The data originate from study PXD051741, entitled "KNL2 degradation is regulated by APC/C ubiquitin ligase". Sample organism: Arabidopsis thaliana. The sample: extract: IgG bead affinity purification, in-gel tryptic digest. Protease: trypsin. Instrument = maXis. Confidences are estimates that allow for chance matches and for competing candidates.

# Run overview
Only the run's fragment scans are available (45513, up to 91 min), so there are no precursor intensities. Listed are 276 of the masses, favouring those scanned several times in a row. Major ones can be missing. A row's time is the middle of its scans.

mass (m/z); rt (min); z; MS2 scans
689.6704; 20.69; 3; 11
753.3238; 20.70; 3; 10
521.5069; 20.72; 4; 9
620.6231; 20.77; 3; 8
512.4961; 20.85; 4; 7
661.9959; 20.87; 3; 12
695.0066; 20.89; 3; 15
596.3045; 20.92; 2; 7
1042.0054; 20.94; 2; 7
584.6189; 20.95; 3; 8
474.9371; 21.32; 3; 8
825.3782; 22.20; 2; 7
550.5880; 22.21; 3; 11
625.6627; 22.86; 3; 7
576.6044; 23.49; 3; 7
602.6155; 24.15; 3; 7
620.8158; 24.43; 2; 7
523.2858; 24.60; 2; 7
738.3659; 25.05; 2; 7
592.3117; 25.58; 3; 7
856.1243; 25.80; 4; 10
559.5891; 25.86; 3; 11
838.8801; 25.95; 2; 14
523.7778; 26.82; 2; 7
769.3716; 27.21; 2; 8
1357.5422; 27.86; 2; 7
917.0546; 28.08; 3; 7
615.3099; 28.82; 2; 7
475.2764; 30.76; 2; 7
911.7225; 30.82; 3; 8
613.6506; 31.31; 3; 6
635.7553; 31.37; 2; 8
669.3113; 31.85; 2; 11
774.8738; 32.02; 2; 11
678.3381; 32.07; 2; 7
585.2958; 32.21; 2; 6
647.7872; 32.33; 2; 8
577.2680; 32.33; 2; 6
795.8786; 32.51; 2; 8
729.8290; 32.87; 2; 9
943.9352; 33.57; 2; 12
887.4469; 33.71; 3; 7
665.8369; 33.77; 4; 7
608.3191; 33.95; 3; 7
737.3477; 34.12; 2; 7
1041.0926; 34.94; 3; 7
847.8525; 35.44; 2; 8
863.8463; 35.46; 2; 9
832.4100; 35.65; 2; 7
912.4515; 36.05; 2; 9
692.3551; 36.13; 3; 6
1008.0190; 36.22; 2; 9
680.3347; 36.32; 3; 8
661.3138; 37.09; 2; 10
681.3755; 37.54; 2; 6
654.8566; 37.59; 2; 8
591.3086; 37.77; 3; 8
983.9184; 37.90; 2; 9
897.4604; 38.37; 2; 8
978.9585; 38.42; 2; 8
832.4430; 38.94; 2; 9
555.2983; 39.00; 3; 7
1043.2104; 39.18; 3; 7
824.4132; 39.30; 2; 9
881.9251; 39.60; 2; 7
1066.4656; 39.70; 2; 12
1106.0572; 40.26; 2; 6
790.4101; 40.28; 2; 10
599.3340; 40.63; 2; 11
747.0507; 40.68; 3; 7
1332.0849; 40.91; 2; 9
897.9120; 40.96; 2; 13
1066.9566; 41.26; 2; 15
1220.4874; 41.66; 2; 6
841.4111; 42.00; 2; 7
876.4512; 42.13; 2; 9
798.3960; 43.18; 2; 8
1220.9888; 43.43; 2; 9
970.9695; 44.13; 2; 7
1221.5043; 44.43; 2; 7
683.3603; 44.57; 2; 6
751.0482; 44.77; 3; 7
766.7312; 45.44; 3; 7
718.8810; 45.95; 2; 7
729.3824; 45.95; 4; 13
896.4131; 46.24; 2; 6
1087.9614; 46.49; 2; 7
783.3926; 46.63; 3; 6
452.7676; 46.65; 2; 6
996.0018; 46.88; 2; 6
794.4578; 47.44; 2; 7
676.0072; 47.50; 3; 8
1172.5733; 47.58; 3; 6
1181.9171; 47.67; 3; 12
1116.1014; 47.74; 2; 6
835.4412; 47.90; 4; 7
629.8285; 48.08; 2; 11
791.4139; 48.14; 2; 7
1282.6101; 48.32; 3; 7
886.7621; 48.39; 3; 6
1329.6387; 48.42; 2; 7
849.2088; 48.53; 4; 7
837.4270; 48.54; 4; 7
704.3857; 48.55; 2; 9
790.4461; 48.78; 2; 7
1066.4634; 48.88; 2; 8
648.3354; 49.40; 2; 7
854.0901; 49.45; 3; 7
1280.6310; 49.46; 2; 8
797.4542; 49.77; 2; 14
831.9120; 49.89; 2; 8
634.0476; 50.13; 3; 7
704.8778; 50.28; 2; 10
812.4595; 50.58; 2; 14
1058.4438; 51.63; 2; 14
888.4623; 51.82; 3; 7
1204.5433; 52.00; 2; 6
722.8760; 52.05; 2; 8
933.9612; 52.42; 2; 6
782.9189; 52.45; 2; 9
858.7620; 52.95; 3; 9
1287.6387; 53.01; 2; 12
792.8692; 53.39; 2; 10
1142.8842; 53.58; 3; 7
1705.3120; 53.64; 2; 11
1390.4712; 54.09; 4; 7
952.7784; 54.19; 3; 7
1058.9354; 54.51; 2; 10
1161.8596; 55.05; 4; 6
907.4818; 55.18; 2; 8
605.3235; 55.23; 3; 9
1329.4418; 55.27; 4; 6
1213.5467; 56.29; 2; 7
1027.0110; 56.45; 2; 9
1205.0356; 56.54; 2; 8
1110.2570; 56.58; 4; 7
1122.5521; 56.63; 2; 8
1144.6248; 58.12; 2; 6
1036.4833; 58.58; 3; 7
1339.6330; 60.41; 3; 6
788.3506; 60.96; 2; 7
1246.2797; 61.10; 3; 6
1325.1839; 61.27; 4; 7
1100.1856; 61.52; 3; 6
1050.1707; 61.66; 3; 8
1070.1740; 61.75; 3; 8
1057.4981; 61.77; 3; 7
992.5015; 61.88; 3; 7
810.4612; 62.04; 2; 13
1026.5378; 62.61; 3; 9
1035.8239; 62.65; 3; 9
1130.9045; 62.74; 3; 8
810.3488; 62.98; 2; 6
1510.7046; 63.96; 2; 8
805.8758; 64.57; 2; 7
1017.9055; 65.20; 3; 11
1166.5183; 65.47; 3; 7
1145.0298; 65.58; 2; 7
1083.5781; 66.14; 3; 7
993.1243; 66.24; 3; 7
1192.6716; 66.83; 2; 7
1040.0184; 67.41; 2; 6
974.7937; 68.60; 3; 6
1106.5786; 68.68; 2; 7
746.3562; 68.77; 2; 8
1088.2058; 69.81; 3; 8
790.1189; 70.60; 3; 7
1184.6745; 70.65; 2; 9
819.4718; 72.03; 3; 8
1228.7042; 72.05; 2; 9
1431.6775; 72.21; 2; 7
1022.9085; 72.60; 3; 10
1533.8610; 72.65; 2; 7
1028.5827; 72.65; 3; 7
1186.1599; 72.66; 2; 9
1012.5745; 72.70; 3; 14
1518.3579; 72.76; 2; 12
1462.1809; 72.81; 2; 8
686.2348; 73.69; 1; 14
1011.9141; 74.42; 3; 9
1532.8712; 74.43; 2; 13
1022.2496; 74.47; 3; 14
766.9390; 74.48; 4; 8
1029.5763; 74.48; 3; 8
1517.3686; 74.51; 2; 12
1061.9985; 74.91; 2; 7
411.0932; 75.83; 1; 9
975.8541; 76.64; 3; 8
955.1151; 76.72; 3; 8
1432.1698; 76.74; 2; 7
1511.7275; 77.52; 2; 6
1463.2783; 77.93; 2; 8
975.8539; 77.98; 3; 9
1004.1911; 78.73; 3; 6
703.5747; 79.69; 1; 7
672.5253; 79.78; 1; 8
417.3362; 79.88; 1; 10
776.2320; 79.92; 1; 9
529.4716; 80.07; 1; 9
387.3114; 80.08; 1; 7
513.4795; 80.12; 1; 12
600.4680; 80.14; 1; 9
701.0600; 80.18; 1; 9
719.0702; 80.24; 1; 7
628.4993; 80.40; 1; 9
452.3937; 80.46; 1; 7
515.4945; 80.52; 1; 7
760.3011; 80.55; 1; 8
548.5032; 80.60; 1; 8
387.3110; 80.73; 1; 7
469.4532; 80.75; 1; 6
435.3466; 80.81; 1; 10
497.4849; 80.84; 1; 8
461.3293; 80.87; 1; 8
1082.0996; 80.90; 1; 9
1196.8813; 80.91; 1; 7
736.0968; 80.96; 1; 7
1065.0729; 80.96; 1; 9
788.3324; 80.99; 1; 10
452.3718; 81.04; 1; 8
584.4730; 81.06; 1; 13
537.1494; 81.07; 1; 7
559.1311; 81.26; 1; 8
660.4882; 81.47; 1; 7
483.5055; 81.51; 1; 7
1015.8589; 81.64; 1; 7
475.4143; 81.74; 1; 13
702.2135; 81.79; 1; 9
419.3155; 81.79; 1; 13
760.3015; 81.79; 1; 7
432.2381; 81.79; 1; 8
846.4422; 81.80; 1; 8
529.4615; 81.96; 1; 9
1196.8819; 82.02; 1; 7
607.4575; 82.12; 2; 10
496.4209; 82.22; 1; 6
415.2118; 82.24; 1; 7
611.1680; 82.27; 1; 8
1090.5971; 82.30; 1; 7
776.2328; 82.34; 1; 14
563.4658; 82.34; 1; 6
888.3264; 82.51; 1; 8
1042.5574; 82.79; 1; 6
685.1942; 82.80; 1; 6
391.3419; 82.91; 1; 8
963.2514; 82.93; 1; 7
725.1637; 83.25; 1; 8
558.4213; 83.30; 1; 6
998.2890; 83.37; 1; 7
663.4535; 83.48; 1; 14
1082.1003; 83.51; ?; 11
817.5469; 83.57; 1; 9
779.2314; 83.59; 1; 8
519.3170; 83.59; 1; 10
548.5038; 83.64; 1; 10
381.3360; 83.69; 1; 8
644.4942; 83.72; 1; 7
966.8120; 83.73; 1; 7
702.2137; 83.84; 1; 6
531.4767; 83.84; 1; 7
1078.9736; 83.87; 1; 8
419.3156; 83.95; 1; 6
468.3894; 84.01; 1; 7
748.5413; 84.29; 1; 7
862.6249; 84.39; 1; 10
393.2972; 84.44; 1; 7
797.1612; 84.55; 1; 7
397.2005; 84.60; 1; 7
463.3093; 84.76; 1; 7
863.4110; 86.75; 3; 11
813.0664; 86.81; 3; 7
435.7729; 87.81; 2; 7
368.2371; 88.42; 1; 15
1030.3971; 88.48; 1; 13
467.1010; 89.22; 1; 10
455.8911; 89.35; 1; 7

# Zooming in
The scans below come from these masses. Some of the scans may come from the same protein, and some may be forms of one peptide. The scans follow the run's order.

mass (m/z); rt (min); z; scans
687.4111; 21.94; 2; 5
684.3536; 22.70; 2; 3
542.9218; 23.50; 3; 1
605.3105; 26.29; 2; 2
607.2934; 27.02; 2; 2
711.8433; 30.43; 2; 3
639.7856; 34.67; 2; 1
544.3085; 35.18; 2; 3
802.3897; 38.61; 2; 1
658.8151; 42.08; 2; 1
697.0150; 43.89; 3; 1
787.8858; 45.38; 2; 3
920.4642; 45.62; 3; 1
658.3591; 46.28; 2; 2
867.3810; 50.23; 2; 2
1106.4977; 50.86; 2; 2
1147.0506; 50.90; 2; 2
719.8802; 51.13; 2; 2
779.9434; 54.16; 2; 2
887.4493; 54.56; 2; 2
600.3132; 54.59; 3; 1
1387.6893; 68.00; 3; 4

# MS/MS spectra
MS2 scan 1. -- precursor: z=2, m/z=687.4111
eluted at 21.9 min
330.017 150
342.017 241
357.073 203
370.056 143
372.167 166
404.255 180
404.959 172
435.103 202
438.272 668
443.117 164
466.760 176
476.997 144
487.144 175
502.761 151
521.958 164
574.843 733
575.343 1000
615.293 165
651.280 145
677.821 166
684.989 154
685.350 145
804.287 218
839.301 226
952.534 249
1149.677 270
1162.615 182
Possible peptides: no reliable match

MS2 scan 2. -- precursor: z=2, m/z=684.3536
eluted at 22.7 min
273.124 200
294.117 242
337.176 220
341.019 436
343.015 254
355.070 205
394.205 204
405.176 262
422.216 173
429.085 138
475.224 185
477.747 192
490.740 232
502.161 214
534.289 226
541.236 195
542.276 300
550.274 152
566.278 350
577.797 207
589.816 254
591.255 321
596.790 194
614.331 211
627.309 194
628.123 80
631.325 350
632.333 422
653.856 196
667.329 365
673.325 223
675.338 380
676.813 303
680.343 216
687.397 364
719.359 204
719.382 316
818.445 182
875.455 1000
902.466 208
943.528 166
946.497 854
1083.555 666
Possible peptides: {"NVAHAGVSVGSVDR": "confident, 99%"}
Source protein: Emb|CAB71880.1 (MNU2, Q9FIC2)
Assigned peaks: 875.455 y9; 946.497 y10; 1083.555 y11; 632.333 y6; 675.338 precursor-H2O^2; 631.325 b7-H2O; 542.276 y11^2; 614.331 y6-H2O; 577.797 y12^2; 719.359 y7; 273.124 y2-NH3; 818.445 y8; 422.216 b4; 550.274 b6

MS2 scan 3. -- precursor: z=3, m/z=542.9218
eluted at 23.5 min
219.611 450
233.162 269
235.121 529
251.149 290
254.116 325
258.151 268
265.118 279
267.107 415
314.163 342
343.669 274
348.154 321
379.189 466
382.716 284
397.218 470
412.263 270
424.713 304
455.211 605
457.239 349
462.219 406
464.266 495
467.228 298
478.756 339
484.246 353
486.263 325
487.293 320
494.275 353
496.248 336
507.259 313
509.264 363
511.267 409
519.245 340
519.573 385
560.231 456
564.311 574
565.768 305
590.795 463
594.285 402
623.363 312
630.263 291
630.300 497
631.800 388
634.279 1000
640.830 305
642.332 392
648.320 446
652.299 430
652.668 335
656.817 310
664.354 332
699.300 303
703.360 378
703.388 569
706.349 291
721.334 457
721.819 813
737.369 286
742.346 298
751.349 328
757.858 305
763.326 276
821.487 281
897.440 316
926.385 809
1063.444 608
Possible peptides: {"AIEHIHYEDENTR": "confident, 99%"}
Source protein: Cycloartenol synthase (CAS1, P38605)
Assigned peaks: 634.279 y5; 721.819 y11^2; 926.385 y7; 1063.444 y8; 564.311 b5; 519.245 y12^3; 763.326 y6

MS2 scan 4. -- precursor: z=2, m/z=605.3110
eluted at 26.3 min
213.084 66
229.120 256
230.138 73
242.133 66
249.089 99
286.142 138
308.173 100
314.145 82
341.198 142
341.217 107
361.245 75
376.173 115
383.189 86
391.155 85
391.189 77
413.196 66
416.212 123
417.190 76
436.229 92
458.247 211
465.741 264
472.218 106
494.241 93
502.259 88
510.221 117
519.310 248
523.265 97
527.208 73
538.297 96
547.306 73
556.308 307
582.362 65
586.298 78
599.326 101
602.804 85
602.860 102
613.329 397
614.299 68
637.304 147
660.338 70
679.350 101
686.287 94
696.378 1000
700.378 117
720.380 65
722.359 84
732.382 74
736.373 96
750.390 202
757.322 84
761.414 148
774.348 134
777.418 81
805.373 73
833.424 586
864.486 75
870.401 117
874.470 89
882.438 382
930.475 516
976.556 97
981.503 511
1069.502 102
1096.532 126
Possible peptides: {"IDGYNQASTIK": "confident, 99%"}
Source protein: Actin-related protein 9 (ARP9, Q9LSW2)
Assigned peaks: 981.503 y9; 229.120 b2; 519.310 y5; 761.414 y7; 286.142 b3; 1096.532 y10; 361.245 y3

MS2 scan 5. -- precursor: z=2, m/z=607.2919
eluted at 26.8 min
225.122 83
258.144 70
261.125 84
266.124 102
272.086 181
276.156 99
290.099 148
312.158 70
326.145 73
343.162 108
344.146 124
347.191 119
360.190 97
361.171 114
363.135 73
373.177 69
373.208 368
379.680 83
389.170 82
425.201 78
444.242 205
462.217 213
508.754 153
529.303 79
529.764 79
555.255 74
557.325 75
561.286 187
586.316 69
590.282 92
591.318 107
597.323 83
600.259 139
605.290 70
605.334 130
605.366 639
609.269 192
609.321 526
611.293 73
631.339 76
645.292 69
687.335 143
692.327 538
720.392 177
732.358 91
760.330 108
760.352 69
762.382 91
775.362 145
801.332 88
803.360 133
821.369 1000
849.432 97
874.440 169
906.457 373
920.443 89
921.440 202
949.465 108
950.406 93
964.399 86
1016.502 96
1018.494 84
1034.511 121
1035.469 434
Possible peptides: no reliable match

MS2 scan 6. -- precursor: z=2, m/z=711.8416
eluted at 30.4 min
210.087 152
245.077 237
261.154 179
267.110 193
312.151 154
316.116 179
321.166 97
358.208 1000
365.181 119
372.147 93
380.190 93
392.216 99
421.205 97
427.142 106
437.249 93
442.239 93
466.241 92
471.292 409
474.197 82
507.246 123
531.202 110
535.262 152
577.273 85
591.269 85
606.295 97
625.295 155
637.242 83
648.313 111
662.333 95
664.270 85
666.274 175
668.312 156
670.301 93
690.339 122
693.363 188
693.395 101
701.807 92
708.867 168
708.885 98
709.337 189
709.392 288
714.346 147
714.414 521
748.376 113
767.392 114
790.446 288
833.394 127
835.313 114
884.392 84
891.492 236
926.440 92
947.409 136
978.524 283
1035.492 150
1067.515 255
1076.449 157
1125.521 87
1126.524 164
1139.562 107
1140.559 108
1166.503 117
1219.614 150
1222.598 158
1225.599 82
Possible peptides: {"AEDESTGYVLPNK": "confident, 99%"}
Source protein: Protein RRP6-like 2 (RRP6L2, A9LLI7)
Assigned peaks: 358.208 y3; 471.292 y4; 790.446 y7; 978.524 y9; 891.492 y8; 261.154 y2; 316.116 b3; 1222.598 y11; 835.313 b8-H2O; 427.142 b4-H2O; 421.205 int(TGYV); 437.249 y8-H2O^2

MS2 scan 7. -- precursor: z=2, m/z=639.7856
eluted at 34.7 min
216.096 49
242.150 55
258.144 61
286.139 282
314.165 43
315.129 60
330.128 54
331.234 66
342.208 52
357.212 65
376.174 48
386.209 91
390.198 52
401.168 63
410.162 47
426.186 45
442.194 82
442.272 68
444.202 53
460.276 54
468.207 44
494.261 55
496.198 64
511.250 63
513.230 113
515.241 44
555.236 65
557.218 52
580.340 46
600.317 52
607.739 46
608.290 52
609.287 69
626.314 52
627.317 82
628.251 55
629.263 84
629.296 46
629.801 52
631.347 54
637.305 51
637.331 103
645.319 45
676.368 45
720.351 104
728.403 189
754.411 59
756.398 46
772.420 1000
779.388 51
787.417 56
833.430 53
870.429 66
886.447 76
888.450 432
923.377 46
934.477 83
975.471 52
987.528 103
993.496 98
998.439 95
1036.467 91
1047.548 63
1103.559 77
Possible peptides: unknown

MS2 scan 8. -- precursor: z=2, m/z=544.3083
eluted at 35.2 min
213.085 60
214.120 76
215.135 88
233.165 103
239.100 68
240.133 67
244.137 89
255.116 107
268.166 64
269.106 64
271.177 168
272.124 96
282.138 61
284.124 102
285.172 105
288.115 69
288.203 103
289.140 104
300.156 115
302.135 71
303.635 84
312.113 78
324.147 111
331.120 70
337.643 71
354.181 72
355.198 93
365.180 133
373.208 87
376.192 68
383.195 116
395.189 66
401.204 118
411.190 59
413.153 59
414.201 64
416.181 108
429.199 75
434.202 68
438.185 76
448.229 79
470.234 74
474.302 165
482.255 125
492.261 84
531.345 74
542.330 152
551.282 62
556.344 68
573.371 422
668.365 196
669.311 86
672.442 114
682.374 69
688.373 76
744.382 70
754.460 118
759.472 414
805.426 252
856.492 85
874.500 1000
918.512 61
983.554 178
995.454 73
Possible peptides: {"NVDSVVSVIR": "confident, 99%"}
Source protein: Protein RRP6-like 2 (RRP6L2, A9LLI7)
Assigned peaks: 874.500 y8; 573.371 y5; 759.472 y7; 271.177 y2-NH3; 474.302 y4; 401.204 int(VDSV); 672.442 y6; 416.181 b4; 288.203 y2; 284.124 int(VDS-H2O); 373.208 int(SVVS); 856.492 y8-H2O; 214.120 b2; 302.135 int(VDS); 556.344 y5-NH3

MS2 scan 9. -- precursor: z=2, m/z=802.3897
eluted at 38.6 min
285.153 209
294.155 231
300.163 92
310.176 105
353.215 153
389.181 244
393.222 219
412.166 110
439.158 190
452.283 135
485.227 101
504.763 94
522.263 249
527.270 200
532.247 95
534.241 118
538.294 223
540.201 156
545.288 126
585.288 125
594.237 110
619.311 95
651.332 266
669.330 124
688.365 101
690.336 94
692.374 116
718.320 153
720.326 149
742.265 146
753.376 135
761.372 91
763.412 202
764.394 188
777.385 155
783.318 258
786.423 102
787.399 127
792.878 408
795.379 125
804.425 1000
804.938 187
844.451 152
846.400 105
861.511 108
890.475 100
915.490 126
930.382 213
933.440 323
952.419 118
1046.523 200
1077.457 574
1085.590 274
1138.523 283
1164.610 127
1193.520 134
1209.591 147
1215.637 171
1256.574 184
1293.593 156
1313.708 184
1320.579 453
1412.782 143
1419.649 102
Possible peptides: {"DDAHTDSPLLEVYK picked at isotope +1": "confident, 99%"}
Source protein: Protein RRP6-like 2 (RRP6L2, A9LLI7)
Assigned peaks: 792.878 precursor-H2O^2; 651.332 y11^2; 538.294 y4; 1046.523 y9-NH3; 439.158 b4; 1293.593 b12; 540.201 b5; 742.265 b7; 1164.610 y10; 952.419 b9; 861.511 y7; 310.176 y2

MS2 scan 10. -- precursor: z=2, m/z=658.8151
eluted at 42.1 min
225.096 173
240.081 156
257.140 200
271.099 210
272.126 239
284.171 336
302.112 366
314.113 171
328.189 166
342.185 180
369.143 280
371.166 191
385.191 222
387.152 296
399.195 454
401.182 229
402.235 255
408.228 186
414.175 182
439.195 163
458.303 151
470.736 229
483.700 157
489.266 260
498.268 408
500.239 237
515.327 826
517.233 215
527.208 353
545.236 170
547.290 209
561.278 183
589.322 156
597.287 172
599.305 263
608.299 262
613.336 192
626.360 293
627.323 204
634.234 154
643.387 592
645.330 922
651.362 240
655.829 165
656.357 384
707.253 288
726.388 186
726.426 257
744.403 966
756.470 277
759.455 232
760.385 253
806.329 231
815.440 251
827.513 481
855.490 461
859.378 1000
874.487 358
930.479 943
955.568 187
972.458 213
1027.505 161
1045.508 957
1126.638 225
Possible peptides: {"DGVDWVFVDHK": "confident, 99%"}
Source protein: Starch synthase 1, chloroplastic/amyloplastic (SS1, Q9FNF2)
Assigned peaks: 744.403 y6; 1045.508 y8; 930.479 y7; 645.330 y5; 399.195 y3; 498.268 y4; 284.171 y2; 387.152 b4; 369.143 b4-H2O; 272.126 b3; 401.182 int(VDW); 627.323 y5-H2O; 726.388 y6-H2O; 1027.505 y8-H2O

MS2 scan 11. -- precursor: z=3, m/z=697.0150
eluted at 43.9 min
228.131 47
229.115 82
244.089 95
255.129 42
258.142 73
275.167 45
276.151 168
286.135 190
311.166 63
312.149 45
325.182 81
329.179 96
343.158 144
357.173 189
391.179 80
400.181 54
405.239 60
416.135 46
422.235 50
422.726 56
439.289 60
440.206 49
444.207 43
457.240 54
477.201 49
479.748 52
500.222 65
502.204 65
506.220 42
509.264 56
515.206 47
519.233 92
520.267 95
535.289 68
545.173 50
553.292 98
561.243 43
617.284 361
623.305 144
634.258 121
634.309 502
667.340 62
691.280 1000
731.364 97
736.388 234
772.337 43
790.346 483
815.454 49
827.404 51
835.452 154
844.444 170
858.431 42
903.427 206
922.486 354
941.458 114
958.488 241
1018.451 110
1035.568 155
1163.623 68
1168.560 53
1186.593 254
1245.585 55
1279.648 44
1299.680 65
Possible peptides: {"KYLDNPLNIDLVGDQDEK": "fairly confident, 90%"}
Source protein: DEAD-box ATP-dependent RNA helicase 3, chloroplastic (RH3, Q8L7S8)
Assigned peaks: 691.280 y6; 634.309 b5; 790.346 y7; 617.284 b5-NH3; 1186.593 b10; 958.488 b8; 903.427 y8; 357.173 b6-H2O^2; 844.444 b7; 276.151 y2; 343.158 int(LDN); 634.258 y5; 941.458 b8-NH3; 1018.451 y9; 553.292 int(PLNID); 731.364 b6; 244.089 int(DQ); 520.267 b4; 519.233 y4; 229.115 int(LD); 325.182 int(NPL); 391.179 y3; 258.142 y2-H2O; 1299.680 b11; 502.204 y4-NH3; 405.239 b3; 422.726 b7^2; 1245.585 y11; 479.748 b8^2; 827.404 b7-NH3; 440.206 int(LDNP); 228.131 int(LN); 416.135 int(GDQD); 772.337 y7-H2O; 506.220 int(YLDN)

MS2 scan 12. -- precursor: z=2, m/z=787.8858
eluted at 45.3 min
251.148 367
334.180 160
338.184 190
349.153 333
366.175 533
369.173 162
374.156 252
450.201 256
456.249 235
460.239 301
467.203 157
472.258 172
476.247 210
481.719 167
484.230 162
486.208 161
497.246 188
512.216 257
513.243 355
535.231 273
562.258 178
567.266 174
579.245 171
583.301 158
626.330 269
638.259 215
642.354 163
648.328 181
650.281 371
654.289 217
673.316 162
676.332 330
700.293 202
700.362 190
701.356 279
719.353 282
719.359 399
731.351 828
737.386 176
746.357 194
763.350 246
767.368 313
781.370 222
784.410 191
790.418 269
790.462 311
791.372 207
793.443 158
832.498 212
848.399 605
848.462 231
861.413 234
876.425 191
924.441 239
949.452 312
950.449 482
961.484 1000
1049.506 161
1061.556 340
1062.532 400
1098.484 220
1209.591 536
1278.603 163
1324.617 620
Possible peptides: {"IHDFLWLAEDGMK": "confident, 99%"}
Source protein: Cycloartenol synthase (CAS1, P38605)
Assigned peaks: 731.351 y12^2; 1324.617 y11; 1209.591 y10; 366.175 b3; 1062.532 y9; 650.281 y6; 251.148 b2; 513.243 b4; 949.452 y8; 626.330 b5; 450.201 y4; 763.350 y7; 338.184 a3; 579.245 y5

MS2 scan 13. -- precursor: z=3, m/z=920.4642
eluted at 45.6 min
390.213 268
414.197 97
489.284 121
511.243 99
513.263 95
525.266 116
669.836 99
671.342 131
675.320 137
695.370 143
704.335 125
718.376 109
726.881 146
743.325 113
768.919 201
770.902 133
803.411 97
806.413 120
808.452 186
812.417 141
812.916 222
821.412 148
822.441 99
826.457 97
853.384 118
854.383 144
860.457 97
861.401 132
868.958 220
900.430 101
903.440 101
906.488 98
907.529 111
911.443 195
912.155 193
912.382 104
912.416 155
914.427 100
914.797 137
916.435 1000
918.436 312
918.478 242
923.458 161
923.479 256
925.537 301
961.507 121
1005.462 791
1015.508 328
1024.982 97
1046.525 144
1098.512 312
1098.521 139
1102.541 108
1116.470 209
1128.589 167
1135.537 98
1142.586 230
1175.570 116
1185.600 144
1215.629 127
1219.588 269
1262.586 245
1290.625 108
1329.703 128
Possible peptides: {"RPIDEIAGTSQSTLATIGDSEQVWGK": "fairly confident, 90%"}
Source protein: a variant or close relative of Protein RRP6-like 2 (RRP6L2, A9LLI7)
Assigned peaks: 1005.462 y9; 1219.588 y11; 390.213 y3; 812.916 b16-NH3^2; 868.958 b17-H2O^2; 821.412 b16^2; 726.881 b14-NH3^2; 1185.600 b23^2; 812.417 b16-H2O^2; 914.797 precursor-NH3^3; 770.902 b15^2; 489.284 y4; 1290.625 y12; 669.836 b13-H2O^2; 906.488 b18^2
Probably co-isolated: VADQVLSIVPTDEDAIR [z=2] - 414.197 b4; 513.263 b5; 916.435 y8; 925.537 b9; 1015.508 y9; 1128.589 y10

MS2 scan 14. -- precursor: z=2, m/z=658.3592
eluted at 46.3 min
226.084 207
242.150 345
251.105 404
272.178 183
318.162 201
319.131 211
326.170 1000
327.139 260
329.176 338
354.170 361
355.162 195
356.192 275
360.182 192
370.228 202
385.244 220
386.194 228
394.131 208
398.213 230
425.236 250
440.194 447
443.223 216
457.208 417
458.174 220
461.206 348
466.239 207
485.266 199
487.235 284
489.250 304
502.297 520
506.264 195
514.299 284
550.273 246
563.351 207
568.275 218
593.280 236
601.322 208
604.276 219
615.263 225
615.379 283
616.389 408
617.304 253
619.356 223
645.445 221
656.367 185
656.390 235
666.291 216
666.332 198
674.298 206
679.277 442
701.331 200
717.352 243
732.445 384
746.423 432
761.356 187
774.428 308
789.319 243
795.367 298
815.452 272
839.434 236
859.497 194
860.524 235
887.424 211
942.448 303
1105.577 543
Possible peptides: {"PIDMLMLNQLK": "confident, 99%"}
Source protein: Actin-related protein 9 (ARP9, Q9LSW2)
Assigned peaks: 326.170 b3; 1105.577 y9; 502.297 y4; 746.423 y6; 457.208 b4; 615.379 y5; 356.192 int(LNQ); 601.322 y10-NH3^2; 701.331 b6; 485.266 y4-NH3; 859.497 y7

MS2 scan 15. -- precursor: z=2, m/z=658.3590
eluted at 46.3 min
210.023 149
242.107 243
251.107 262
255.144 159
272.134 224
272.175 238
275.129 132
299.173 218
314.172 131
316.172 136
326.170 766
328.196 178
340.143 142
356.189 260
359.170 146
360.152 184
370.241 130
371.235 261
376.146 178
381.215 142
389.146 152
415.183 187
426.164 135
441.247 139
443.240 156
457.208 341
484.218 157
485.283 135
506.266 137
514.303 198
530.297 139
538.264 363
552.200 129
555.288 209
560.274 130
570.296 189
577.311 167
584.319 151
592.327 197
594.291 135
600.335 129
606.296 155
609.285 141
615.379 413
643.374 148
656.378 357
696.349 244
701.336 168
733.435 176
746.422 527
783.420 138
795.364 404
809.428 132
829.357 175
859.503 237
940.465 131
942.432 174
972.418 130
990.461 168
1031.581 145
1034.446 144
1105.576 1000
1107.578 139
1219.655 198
Same precursor as scan 14 and at about the same time. Shared peaks include that scan's b3, b4, b6, y5, y6, y7 and y9.
Possible peptides: {"PIDMLMLNQLK": "confident, 99%"}
Source protein: Actin-related protein 9 (ARP9, Q9LSW2)
Assigned peaks: 1105.576 y9; 326.170 b3; 746.422 y6; 615.379 y5; 457.208 b4; 859.503 y7; 570.296 b5; 701.336 b6

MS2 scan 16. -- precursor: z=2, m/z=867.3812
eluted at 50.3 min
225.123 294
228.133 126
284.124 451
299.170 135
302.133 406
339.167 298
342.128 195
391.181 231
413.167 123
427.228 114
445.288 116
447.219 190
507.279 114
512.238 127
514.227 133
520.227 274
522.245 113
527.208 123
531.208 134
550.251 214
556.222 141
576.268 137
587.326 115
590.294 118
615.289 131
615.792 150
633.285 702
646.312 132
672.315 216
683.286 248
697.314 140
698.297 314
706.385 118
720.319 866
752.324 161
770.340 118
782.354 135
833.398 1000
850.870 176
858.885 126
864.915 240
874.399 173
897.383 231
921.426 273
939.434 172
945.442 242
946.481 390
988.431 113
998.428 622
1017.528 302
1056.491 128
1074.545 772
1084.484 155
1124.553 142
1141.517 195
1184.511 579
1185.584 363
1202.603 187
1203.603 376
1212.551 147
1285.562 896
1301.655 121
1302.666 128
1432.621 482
Possible peptides: {"DSVFTWTDVYEDEK": "confident, 99%"}
Source protein: Actin-related protein 9 (ARP9, Q9LSW2)
Assigned peaks: 1285.562 y10; 998.428 y8; 1184.511 y9; 1432.621 y11; 284.124 b3-H2O; 302.133 b3; 520.227 y4; 683.286 y5; 391.181 y3; 897.383 y7; 550.251 b5; 782.354 y6

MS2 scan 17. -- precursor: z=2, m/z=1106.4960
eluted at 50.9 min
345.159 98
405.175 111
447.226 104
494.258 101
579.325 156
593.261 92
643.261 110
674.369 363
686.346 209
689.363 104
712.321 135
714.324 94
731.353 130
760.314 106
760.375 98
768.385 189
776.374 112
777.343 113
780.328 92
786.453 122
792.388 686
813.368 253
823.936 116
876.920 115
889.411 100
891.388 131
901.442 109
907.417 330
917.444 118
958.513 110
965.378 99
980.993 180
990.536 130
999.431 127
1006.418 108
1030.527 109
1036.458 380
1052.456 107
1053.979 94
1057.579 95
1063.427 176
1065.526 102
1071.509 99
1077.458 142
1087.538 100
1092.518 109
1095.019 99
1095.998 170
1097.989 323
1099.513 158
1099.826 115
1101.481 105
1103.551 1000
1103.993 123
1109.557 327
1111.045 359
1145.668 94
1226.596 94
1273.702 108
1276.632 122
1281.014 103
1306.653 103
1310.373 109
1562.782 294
Possible peptides: {"VLNMLC(cam)C(cam)WVEDPNSEAFK": "fairly confident, 90%"}
Source protein: Cycloartenol synthase (CAS1, P38605)
Assigned peaks: 792.388 y7; 1036.458 y9; 907.417 y8; 1097.989 precursor-NH3^2; 1077.458 b8; 891.388 b7; 731.353 b6; 494.258 y4; 889.411 y8-H2O; 714.324 b6-NH3

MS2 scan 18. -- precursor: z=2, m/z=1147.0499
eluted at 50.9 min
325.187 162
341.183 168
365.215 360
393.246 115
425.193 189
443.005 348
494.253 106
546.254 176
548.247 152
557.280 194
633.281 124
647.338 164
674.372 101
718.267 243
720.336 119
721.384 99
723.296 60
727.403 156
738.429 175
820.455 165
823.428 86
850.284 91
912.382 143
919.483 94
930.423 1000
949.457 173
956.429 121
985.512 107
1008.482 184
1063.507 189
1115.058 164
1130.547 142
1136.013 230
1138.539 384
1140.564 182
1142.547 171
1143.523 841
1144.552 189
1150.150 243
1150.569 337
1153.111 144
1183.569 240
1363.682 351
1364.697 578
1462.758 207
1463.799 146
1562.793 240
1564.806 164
Possible peptides: {"DSSGNQELVNVDSQVQDIFAK": "fairly confident, 90%"}
Source protein: Emb|CAB71880.1 (MNU2, Q9FIC2)
Assigned peaks: 930.423 b9; 1143.523 b11; 1364.697 y12 13C; 1138.539 precursor-NH3^2; 365.215 y3; 1363.682 y12; 1150.569 y10; 718.267 b7; 1462.758 y13; 820.455 y7; 721.384 y6

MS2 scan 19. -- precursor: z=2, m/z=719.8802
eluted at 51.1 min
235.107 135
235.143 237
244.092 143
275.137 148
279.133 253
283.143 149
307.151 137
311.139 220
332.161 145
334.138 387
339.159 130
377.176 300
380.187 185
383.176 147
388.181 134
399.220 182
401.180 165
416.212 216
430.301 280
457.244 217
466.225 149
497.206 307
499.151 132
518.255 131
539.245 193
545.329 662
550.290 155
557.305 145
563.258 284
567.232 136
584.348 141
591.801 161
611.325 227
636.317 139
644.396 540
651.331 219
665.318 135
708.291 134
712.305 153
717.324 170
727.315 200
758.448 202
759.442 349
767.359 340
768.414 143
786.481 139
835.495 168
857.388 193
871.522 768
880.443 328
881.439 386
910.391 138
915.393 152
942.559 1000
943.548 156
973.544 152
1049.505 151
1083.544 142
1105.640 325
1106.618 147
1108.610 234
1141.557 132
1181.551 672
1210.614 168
Possible peptides: {"DAFYALNVN(deam)GILK": "confident, 99%"}
Source protein: Dolichyl-diphosphooligosaccharide--protein glycosyltransferase subunit 2 (RPN2, Q93Z16)
Assigned peaks: 942.559 y9; 871.522 y8; 545.329 y5; 644.396 y6; 334.138 b3; 497.206 b4; 430.301 y4; 399.220 int(N(deam)GIL)

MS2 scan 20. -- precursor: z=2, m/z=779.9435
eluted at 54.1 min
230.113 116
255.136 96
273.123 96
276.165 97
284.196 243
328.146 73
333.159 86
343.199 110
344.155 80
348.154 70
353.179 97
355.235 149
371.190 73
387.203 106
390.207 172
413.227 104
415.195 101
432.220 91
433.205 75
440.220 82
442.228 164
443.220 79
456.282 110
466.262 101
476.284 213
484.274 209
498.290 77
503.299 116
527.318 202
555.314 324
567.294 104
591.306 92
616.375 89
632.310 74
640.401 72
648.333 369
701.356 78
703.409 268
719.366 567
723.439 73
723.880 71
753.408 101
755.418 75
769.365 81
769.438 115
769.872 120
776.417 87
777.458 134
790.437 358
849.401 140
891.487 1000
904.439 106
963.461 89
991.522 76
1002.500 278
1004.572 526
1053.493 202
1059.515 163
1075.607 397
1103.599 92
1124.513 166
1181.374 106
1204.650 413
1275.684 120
Possible peptides: {"IGLAEAITSSILSAGR": "confident, 99%"}
Source protein: Actin-related protein 9 (ARP9, Q9LSW2)
Assigned peaks: 891.487 y9; 1004.572 y10; 1204.650 y12; 1075.607 y11; 790.437 y8; 555.314 b6; 703.409 y7; 284.196 b3; 484.274 b5; 527.318 a6; 390.207 y4; 355.235 b4; 1275.684 y13; 503.299 y5; 769.438 b8; 456.282 a5; 466.262 b5-H2O; 616.375 y6; 371.190 int(GLAE)

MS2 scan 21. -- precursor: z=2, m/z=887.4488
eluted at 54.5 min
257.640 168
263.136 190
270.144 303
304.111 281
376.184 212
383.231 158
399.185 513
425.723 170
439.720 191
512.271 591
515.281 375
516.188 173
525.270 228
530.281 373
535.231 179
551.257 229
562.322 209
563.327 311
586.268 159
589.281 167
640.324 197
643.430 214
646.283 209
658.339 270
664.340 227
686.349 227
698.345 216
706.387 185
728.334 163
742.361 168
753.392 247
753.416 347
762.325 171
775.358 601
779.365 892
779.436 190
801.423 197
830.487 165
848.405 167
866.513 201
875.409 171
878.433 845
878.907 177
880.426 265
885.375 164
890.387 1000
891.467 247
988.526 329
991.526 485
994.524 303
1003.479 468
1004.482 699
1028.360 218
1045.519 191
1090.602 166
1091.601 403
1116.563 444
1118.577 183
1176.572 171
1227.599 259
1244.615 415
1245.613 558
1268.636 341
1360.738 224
Possible peptides: {"ESSLLQILDSYYTNK": "confident, 99%"}
Source protein: Emb|CAB71880.1 (MNU2, Q9FIC2)
Assigned peaks: 890.387 y7; 878.433 precursor-H2O^2; 775.358 y6; 512.271 b5-H2O; 1245.613 y10 13C; 399.185 b4-H2O; 1003.479 y8; 1116.563 y9; 1244.615 y10; 530.281 b5; 753.416 b7-H2O; 304.111 b3; 658.339 b6; 1227.599 y10-NH3; 525.270 y4; 866.513 b8-H2O; 640.324 b6-H2O

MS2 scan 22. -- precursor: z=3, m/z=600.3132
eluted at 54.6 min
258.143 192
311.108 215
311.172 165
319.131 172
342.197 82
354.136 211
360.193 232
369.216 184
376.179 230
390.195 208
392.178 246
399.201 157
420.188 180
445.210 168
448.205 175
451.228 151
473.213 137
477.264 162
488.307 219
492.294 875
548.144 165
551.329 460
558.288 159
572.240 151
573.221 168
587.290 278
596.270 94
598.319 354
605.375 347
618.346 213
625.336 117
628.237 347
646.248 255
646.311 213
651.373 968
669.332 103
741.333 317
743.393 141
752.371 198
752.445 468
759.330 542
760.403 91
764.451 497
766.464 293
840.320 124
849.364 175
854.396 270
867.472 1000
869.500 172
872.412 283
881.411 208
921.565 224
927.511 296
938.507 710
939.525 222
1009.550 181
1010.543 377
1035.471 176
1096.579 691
Possible peptides: {"EDTHYLLYIYDLIK": "fairly confident, 90%"}
Source protein: Protein RRP6-like 2 (RRP6L2, A9LLI7)
Assigned peaks: 651.373 y5; 759.330 b6; 764.451 y6; 628.237 b5-H2O; 741.333 b6-H2O; 927.511 y7; 872.412 b7; 854.396 b7-H2O; 646.248 b5; 392.178 int(IYD); 488.307 y4; 1035.471 b8

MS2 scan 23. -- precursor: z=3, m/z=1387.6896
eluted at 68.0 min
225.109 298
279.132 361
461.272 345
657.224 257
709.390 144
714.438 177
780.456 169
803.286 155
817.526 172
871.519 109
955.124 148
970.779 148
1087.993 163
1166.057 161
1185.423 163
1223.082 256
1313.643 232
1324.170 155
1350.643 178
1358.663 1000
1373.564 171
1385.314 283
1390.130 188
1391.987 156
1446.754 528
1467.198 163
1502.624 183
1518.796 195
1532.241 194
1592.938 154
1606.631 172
Possible peptides: {"YSSNNPESSTFAAGLAYETLAGVISLAPSEFDPSLIQSVK": "tentative, 60%"}
Source protein: Dolichyl-diphosphooligosaccharide--protein glycosyltransferase subunit 2 (RPN2, Q93Z16), if the peptide is right
Assigned peaks: 1446.754 y13; 461.272 y4; 871.519 y8

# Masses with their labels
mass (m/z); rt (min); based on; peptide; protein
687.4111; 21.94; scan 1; unassigned; -
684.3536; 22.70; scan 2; NVAHAGVSVGSVDR; MNU2
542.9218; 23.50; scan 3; AIEHIHYEDENTR; CAS1
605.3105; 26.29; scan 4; IDGYNQASTIK; ARP9
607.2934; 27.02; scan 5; unassigned; -
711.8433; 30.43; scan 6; AEDESTGYVLPNK; RRP6L2
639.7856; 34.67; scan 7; unassigned; -
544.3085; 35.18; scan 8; NVDSVVSVIR; RRP6L2
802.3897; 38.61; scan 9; DDAHTDSPLLEVYK picked at isotope +1; RRP6L2
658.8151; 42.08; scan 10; DGVDWVFVDHK; SS1
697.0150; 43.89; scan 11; KYLDNPLNIDLVGDQDEK; RH3
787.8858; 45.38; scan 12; IHDFLWLAEDGMK; CAS1
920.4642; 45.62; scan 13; RPIDEIAGTSQSTLATIGDSEQVWGK; a variant or close relative of RRP6L2
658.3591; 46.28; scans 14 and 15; PIDMLMLNQLK; ARP9
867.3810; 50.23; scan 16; DSVFTWTDVYEDEK; ARP9
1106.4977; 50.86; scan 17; VLNMLC(cam)C(cam)WVEDPNSEAFK; CAS1
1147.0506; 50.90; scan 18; DSSGNQELVNVDSQVQDIFAK; MNU2
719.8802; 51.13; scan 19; DAFYALNVN(deam)GILK; RPN2
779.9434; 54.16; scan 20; IGLAEAITSSILSAGR; ARP9
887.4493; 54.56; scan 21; ESSLLQILDSYYTNK; MNU2
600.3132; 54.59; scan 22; EDTHYLLYIYDLIK; RRP6L2
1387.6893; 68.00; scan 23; YSSNNPESSTFAAGLAYETLAGVISLAPSEFDPSLIQSVK (uncertain); RPN2, if the peptide is right

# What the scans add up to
- Scans 2, 18 and 21: 3 peptides of Emb|CAB71880.1 (MNU2, Q9FIC2). These scans cover residues 583-603, 716-729 and 876-890 of its 924 residues.
- Scans 3, 12 and 17: 3 peptides of Cycloartenol synthase (CAS1, P38605). These scans cover residues 349-361, 371-388 and 394-406 of its 759 residues.
- Scans 4, 14, 15, 16 and 20: 4 peptides of Actin-related protein 9 (ARP9, Q9LSW2). These scans cover residues 120-130, 132-145, 358-368 and 472-487 of its 596 residues.
- Scans 6, 8, 9, 13 and 22: 5 peptides of Protein RRP6-like 2 (RRP6L2, A9LLI7) or of its close relatives.